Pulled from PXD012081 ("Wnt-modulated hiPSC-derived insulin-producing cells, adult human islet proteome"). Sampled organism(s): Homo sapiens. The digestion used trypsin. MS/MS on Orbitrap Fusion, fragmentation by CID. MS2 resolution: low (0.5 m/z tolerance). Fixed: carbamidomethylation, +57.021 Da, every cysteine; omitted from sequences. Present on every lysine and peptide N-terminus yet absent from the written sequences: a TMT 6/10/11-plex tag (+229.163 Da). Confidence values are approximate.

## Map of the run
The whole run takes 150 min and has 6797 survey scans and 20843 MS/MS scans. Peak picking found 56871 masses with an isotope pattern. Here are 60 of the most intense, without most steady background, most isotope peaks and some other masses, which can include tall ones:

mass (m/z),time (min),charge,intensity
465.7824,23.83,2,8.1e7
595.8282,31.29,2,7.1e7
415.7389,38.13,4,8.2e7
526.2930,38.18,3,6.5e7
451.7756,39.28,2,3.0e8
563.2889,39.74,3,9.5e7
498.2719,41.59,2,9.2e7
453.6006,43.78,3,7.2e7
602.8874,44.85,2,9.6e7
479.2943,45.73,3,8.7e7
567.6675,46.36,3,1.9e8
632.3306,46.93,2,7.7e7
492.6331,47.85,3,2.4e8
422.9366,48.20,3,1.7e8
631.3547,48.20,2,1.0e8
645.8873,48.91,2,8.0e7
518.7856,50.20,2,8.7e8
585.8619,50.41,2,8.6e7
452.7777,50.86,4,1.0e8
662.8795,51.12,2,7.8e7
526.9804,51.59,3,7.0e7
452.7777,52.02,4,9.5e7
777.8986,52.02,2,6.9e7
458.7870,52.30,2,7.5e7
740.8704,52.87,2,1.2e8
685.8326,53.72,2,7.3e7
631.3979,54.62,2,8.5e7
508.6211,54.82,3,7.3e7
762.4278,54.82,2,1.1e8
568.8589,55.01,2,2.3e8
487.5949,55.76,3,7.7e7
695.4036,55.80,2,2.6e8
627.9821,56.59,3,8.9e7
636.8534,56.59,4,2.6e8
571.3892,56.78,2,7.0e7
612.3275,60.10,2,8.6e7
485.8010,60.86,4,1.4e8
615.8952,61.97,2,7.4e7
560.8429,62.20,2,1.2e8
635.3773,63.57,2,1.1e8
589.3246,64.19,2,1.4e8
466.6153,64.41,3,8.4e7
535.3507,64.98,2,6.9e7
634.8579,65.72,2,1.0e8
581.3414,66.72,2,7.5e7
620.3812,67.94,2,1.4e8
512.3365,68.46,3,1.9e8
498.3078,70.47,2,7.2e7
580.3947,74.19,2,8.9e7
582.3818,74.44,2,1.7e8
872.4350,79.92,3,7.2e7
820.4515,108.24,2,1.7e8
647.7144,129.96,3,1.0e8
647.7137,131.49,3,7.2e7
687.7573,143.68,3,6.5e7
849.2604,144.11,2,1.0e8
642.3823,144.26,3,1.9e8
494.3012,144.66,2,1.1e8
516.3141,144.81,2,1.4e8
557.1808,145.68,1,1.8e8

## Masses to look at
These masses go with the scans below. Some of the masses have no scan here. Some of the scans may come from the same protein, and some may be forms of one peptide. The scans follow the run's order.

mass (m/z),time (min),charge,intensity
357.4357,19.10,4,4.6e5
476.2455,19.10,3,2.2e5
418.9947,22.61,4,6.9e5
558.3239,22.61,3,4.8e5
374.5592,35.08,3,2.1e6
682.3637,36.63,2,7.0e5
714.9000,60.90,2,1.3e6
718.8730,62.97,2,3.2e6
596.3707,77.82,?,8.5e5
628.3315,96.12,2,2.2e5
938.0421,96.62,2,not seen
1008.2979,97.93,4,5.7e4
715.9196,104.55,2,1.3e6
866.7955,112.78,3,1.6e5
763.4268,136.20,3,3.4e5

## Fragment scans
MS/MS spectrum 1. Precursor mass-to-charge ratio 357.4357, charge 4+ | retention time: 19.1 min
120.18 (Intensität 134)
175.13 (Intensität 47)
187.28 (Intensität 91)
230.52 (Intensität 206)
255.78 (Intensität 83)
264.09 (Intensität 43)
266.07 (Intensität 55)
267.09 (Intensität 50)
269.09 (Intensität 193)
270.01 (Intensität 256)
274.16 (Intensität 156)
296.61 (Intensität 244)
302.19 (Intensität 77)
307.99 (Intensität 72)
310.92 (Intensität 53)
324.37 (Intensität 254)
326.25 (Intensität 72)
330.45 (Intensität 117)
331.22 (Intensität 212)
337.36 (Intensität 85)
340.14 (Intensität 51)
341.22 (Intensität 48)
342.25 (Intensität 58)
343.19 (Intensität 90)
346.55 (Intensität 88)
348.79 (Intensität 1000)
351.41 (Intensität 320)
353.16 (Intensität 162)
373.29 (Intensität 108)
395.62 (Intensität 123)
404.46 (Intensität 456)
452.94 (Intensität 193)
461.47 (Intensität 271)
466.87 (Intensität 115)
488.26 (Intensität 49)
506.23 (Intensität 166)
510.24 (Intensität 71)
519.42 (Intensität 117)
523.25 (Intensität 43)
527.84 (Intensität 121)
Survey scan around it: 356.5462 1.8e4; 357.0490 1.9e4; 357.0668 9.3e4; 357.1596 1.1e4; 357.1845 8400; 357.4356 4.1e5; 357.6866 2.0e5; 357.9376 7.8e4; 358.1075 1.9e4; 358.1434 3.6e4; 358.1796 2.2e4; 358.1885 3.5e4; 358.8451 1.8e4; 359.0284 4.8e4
Ions assigned: 175.13 -> y1 +R, 274.16 -> y2 +V, 373.29 -> y3 +V, 187.28 -> y3++, 510.24 -> y4 +H, 255.78 -> y4++, 324.37 -> y5++ +H, 404.46 -> y6++ +C, 270.01 -> y6+++, 461.47 -> y7++ +N, 506.23 -> b2 +EF, 527.84 -> b6++, 488.26 -> b2-H2O, 331.22 -> a1, 353.16 -> prec-H2O++++, 120.18 -> immonium F
Interpretation: EFNCHHVVR 0.99
Protein: Insulin-like growth factor 1 receptor (IGF1R, P08069)

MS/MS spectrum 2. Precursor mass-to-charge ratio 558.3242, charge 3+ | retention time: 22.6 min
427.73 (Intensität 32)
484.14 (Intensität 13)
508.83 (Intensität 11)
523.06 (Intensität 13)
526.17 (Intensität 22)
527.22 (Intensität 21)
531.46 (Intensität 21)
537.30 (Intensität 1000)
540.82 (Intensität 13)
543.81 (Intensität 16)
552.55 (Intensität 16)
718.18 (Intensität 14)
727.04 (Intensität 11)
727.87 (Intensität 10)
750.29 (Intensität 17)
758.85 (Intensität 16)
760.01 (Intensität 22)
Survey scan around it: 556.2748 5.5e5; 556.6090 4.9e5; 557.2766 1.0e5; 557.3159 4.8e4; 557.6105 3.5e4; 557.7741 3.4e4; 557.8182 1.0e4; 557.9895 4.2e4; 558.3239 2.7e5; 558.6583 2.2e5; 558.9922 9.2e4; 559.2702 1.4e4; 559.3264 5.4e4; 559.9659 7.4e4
Ions assigned: nothing assigned
Interpretation: KHEISM[Oxidation]QVAR 0.90
Protein: 1-acyl-sn-glycerol-3-phosphate acyltransferase delta (AGPAT4, Q9NRZ5)

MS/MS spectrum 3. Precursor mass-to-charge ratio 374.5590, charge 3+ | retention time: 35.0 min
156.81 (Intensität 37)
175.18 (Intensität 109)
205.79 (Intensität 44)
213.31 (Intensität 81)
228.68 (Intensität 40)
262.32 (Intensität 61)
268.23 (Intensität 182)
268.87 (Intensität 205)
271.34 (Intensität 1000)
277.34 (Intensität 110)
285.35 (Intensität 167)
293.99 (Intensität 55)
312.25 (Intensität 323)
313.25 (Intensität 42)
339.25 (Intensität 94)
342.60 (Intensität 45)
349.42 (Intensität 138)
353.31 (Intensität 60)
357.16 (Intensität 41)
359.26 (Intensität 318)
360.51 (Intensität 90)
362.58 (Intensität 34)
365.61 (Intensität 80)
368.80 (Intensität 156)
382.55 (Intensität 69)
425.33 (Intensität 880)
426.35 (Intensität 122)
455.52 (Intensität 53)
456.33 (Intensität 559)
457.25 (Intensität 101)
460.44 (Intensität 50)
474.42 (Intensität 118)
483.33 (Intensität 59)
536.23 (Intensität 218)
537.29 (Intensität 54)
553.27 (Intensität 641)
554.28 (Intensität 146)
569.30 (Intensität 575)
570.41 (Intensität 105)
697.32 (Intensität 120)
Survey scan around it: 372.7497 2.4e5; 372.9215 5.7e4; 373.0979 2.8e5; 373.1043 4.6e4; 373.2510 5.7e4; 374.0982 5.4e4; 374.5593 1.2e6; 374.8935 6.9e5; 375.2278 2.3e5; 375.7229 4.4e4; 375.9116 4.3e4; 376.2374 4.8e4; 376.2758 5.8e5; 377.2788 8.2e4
Ions assigned: 175.18 -> y1 +R, 312.25 -> y2 +H, 156.81 -> y2++, 425.33 -> y3 +L, 213.31 -> y3++, 553.27 -> y4 +Q, 277.34 -> y4++, 382.55 -> y6++ +PI, 359.26 -> b1 +E, 456.33 -> b2 +P, 569.30 -> b3 +I, 285.35 -> b3++, 697.32 -> b4 +Q, 349.42 -> b4++, 474.42 -> b6++ +LH, 368.80 -> prec-H2O+++, 426.35 -> y3 M+1, 457.25 -> b2 M+1, 554.28 -> y4 M+1, 570.41 -> b3 M+1
Interpretation: EPIQLHR 0.99
Protein: Carbonic anhydrase 4 (CA4, P22748)

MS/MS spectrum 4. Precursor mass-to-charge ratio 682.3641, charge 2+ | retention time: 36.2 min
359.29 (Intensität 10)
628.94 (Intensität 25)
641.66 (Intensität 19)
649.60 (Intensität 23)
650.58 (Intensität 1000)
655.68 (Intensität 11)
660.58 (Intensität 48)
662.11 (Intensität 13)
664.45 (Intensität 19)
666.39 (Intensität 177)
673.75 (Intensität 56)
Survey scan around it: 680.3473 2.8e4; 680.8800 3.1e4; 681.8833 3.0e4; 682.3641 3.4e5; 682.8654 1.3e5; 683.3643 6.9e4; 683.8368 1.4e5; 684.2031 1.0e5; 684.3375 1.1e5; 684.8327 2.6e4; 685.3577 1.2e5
Ions assigned: nothing assigned
Interpretation: EVTGVNVNM[Oxidation]R 0.60
Protein: Adenylate cyclase type 5 (ADCY5, O95622) (or a close relative), if the peptide is right

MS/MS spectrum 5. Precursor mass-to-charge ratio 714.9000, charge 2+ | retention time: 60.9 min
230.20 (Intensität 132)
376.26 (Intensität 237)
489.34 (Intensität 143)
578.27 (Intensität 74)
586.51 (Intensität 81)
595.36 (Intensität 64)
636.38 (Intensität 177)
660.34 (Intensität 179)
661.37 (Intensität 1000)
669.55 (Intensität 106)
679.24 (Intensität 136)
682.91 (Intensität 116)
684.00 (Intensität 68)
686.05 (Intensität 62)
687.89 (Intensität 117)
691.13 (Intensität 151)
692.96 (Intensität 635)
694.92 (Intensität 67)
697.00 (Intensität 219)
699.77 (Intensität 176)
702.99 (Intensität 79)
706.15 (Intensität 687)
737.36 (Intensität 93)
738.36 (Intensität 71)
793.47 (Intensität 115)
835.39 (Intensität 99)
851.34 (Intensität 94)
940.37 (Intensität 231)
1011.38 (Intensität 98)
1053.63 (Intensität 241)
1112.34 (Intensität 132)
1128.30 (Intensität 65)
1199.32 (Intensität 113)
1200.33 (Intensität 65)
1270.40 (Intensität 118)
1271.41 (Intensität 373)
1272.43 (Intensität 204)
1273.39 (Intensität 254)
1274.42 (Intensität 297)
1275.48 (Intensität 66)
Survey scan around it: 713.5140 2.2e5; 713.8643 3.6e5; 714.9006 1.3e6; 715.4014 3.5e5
Ions assigned: 376.26 -> y1 +K, 489.34 -> y2 +L, 636.38 -> y3 +F, 737.36 -> y4 +T, 851.34 -> y5 +N, 1011.38 -> y6 +C, 1112.34 -> y7 +T, 578.27 -> b3 +STC, 793.47 -> b5 +NT, 940.37 -> b6 +F, 1053.63 -> b7 +L, 706.15 -> prec-H2O++
Interpretation: STCNTFLK 0.99
Protein: Putative protein PLEKHA9 (PLEKHA8P1, O95397) (or a close relative)

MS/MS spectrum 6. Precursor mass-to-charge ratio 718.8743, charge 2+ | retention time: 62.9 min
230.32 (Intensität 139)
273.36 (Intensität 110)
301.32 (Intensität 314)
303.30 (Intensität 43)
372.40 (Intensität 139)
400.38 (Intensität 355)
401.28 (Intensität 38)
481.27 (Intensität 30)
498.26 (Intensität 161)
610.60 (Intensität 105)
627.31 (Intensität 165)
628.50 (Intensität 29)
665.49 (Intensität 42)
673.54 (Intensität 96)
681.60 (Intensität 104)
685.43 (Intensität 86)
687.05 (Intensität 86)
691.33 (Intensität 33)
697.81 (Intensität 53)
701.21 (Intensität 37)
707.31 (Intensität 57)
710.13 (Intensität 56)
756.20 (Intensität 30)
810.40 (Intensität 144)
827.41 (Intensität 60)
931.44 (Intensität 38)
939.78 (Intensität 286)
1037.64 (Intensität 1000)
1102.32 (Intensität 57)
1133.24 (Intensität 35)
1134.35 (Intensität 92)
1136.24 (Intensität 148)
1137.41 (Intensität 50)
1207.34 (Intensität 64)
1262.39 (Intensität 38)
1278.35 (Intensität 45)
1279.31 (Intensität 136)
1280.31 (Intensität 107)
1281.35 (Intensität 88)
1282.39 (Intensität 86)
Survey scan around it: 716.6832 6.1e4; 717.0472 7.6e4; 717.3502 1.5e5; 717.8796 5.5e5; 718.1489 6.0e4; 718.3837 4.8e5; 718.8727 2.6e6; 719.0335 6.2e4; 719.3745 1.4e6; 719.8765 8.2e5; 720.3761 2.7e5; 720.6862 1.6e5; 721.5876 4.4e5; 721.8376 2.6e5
Ions assigned: 498.26 -> y3 +YCR, 627.31 -> y4 +E, 756.20 -> y5 +E, 827.41 -> y6 +A, 1037.64 -> y8 +PL, 301.32 -> b1 +A, 400.38 -> b2 +V, 610.60 -> b4 +PL, 681.60 -> b5 +A, 939.78 -> b7 +EE, 481.27 -> y3-NH3, 273.36 -> a1, 372.40 -> a2, 810.40 -> b6 or y6-NH3, 710.13 -> prec-H2O++, 401.28 -> b2 M+1, 628.50 -> y4 M+1
Interpretation: AVPLAEEYCR 0.99
Protein: Inactive ADP-ribosyltransferase ARH2 (ADPRHL1, Q8NDY3)

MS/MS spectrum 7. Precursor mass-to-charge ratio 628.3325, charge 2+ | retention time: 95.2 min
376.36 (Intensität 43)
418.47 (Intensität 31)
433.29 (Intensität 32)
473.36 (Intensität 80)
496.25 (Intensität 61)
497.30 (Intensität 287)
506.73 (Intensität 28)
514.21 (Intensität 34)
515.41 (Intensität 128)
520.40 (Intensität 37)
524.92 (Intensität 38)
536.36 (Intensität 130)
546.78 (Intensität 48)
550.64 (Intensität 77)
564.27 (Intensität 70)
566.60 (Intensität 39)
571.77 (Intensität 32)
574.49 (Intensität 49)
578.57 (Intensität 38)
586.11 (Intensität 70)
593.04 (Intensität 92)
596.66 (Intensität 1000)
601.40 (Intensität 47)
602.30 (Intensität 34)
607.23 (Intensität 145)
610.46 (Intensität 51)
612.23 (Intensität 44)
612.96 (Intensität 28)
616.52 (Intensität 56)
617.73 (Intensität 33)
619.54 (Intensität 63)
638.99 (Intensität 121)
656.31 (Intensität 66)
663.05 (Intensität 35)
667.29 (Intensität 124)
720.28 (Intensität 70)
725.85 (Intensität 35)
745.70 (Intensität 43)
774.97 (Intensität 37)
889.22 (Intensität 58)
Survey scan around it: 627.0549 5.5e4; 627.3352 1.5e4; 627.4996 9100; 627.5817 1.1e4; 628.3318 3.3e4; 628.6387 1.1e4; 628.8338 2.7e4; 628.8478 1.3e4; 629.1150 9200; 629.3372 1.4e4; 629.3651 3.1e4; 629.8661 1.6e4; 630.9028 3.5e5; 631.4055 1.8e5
Ions assigned: 536.36 -> y4, 720.28 -> b4
Interpretation: DM[Oxidation]LDIFTR 0.45
Protein: Signal peptide peptidase-like 2B (SPPL2B, Q8TCT7), if the peptide is right

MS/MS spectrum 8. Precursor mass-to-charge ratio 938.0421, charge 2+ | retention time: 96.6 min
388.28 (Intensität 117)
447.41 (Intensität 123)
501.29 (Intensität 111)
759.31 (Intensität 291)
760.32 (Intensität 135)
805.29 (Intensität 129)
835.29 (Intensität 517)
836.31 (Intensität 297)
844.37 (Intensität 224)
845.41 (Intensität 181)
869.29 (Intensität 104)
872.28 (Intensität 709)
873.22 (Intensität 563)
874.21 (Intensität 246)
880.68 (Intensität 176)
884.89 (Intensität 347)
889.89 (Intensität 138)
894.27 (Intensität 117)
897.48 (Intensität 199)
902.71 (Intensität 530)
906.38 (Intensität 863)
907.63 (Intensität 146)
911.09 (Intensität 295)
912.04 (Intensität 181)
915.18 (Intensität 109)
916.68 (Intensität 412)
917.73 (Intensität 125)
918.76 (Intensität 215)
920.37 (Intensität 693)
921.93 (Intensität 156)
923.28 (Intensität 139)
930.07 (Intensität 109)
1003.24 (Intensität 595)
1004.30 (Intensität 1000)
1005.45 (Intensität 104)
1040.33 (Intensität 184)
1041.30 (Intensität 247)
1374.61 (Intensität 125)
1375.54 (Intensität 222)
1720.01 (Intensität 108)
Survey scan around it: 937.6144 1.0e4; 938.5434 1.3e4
Ions assigned: 447.41 -> y2 +AK, 835.29 -> y5 +PYQ, 906.38 -> y6 +A, 1003.24 -> y7 +P, 1374.61 -> y12, 388.28 -> b2 +AS, 501.29 -> b3 +I, 759.31 -> b7, 872.28 -> b8 +L, 1040.33 -> b10 +PA, 844.37 -> a8, 760.32 -> b7 M+1, 836.31 -> y5 M+1
Interpretation: ASISGGGLPAPYQAK 0.99
Protein: Carbonic anhydrase 4 (CA4, P22748)

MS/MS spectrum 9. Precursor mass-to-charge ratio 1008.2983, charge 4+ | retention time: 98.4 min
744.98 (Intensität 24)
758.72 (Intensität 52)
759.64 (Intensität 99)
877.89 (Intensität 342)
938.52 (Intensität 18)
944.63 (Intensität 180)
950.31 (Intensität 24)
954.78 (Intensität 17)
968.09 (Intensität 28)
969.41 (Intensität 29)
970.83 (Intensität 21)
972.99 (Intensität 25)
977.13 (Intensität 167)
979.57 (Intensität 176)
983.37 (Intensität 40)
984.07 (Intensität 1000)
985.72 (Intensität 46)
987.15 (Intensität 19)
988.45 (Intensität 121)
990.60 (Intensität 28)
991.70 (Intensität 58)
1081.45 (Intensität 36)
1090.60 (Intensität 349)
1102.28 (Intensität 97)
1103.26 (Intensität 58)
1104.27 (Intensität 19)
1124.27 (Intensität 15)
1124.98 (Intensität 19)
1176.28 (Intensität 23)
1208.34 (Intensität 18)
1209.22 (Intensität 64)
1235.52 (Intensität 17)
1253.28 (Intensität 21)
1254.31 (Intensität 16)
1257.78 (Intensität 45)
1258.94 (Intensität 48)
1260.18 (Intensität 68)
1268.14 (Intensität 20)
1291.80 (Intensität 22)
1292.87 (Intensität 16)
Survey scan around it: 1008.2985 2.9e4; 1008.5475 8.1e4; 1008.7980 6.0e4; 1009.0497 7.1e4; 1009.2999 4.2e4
Ions assigned: 1090.60 -> y16++, 977.13 -> y21+++, 1102.28 -> b8, 758.72 -> b10++ +GK, 877.89 -> b13-H3PO4++, 984.07 -> prec-H3PO4++++, 1103.26 -> b8 M+1
Interpretation: STAQQELDGKPAS[Phospho]PTPVIVASHTANKEEK 0.20; alternatively STAQQELDGKPASPT[Phospho]PVIVASHTANKEEK 0.15; alternatively STAQQELDGKPASPTPVIVAS[Phospho]HTANKEEK 0.10; alternatively STAQQELDGKPASPTPVIVASHT[Phospho]ANKEEK 0.10
Localization is not certain.
Protein: Coatomer subunit beta' (COPB2, P35606), if the peptide is right

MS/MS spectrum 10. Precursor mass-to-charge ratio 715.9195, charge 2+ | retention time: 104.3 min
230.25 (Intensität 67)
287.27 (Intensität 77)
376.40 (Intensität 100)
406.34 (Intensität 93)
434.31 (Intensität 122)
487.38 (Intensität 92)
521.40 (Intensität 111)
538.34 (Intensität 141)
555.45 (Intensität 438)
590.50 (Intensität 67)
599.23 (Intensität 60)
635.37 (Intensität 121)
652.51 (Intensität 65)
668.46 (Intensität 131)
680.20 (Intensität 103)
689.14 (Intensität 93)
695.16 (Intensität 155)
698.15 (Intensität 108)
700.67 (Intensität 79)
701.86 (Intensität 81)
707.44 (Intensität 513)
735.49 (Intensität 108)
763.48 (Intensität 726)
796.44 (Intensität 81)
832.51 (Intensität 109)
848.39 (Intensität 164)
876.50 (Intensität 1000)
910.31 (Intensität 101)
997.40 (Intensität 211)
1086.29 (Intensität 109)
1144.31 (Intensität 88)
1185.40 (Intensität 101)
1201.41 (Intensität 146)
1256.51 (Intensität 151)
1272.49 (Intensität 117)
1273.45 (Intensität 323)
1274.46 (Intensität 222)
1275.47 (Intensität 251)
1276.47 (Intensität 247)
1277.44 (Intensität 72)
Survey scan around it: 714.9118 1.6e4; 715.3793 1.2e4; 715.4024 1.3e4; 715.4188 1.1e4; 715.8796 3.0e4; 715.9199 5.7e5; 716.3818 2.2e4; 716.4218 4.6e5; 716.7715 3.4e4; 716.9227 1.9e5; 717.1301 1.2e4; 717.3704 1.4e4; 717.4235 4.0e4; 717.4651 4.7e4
Ions assigned: 555.45 -> y5, 668.46 -> y6 +I, 796.44 -> y7 +Q, 997.40 -> y9 +SN, 287.27 -> b1 +G, 434.31 -> b2 +F, 521.40 -> b3 +S, 635.37 -> b4 +N, 763.48 -> b5 +Q, 876.50 -> b6 +I, 1256.51 -> b10, 538.34 -> y5-NH3, 406.34 -> a2, 735.49 -> a5
Interpretation: GFSNQIPLVAR 0.99
Protein: Signal peptide peptidase-like 2B (SPPL2B, Q8TCT7)

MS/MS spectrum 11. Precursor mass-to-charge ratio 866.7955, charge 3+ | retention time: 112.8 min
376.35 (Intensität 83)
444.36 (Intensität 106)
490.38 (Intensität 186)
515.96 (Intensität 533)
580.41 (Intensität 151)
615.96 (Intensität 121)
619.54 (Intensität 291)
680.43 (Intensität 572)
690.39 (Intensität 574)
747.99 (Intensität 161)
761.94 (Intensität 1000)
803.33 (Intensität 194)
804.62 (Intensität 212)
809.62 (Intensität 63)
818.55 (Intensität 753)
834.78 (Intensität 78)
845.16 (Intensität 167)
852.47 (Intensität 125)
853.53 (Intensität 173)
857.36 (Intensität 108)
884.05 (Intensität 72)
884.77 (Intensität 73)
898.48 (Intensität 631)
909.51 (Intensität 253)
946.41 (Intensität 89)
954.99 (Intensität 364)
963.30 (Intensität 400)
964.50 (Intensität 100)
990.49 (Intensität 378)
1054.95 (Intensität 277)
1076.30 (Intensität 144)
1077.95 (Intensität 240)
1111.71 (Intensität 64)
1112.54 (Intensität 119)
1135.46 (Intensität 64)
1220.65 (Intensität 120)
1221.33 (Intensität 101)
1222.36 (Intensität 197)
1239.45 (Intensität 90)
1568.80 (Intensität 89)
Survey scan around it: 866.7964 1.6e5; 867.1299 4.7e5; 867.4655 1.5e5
Ions assigned: 376.35 -> y1 +K, 490.38 -> y2 +N, 619.54 -> y3 +E, 690.39 -> y4 +A, 803.33 -> y5 +I, 963.30 -> y6 +C, 1076.30 -> y7 +I, 1239.45 -> y8 +Y, 1568.80 -> y11 +EAE, 1077.95 -> y14++ +KND, 1135.46 -> y15++ +D, 444.36 -> b2 +VD, 515.96 -> b5++ +KND, 580.41 -> b6++ +E, 615.96 -> b7++ +A, 680.43 -> b8++ +E, 761.94 -> b9++ +Y, 818.55 -> b10++ +I, 898.48 -> b11++ +C, 954.99 -> b12++ +I, 990.49 -> b13++ +A, 1054.95 -> b14++ +E, 1112.54 -> b15++ +N, 809.62 -> b10-H2O++
Interpretation: VDKNDEAEYICIAENK 0.99
Protein: Neural cell adhesion molecule 1 (NCAM1, P13591)

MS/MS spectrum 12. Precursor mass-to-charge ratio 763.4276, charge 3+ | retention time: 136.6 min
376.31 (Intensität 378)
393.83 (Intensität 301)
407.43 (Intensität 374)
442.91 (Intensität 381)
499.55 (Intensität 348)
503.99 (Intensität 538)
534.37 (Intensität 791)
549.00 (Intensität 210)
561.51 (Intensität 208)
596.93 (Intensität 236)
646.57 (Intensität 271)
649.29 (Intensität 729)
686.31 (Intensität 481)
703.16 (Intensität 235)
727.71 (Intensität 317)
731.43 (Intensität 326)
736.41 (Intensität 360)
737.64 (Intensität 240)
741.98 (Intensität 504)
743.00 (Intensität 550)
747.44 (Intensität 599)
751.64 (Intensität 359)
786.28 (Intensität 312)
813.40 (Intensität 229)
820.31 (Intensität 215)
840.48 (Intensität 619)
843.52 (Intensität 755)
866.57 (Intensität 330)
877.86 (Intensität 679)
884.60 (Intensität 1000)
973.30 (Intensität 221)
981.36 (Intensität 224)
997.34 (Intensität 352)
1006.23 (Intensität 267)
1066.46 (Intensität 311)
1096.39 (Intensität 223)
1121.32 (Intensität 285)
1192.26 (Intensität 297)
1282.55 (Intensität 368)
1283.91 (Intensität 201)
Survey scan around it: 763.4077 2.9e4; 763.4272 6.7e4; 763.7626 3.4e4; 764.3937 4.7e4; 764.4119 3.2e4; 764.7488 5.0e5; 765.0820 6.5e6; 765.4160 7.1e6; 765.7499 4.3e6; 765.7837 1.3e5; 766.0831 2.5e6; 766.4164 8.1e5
Ions assigned: 376.31 -> y1 +K, 534.37 -> y3 +GT, 649.29 -> y4 +D, 786.28 -> y5 +H, 393.83 -> y5++, 843.52 -> y6 +G, 1006.23 -> y7 +Y, 1121.32 -> y8 +D, 561.51 -> y8++, 1192.26 -> y9 +A, 596.93 -> y9++, 646.57 -> y10++ +V, 703.16 -> y11++ +L, 973.30 -> y18++, 813.40 -> b7, 884.60 -> b8 +A, 499.55 -> b9++ +L, 1096.39 -> b10 +V, 549.00 -> b10++, 1282.55 -> b12 +AD, 751.64 -> b14++ +YG, 820.31 -> b15++ +H, 877.86 -> b16++ +D, 743.00 -> b14-H2O++
Interpretation: IALTGGAALVADYGHDGTK 0.99
Protein: Protein arginine methyltransferase NDUFAF7, mitochondrial (NDUFAF7, Q7L592)

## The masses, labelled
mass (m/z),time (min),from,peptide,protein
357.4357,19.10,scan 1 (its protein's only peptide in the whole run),EFNCHHVVR,IGF1R (rests on one peptide)
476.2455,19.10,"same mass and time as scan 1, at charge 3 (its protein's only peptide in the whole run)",EFNCHHVVR,IGF1R (rests on one peptide)
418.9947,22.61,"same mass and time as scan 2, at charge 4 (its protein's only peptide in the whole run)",KHEISM[Oxidation]QVAR,AGPAT4 (rests on one peptide)
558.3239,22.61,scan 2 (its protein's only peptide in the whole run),KHEISM[Oxidation]QVAR,AGPAT4 (rests on one peptide)
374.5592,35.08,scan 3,EPIQLHR,CA4
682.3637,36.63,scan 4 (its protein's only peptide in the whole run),EVTGVNVNM[Oxidation]R (uncertain),"ADCY5 (or a close relative), if the peptide is right (rests on one peptide)"
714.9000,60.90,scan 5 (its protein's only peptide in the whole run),STCNTFLK,PLEKHA8P1 (or a close relative) (rests on one peptide)
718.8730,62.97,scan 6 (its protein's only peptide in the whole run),AVPLAEEYCR,ADPRHL1 (rests on one peptide)
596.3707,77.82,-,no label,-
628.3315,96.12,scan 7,DM[Oxidation]LDIFTR (only a guess),"SPPL2B, if the peptide is right"
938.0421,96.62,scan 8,ASISGGGLPAPYQAK,CA4
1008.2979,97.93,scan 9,STAQQELDGKPAS[Phospho]PTPVIVASHTANKEEK (only a guess),"COPB2, if the peptide is right"
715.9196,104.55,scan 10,GFSNQIPLVAR,SPPL2B
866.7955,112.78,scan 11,VDKNDEAEYICIAENK,NCAM1
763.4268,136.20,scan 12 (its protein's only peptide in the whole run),IALTGGAALVADYGHDGTK,NDUFAF7 (rests on one peptide)

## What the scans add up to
- Scans 3 and 8: 2 peptides of Carbonic anhydrase 4 (CA4, P22748). These scans cover residues 98-112 and 240-246 of its 312 residues.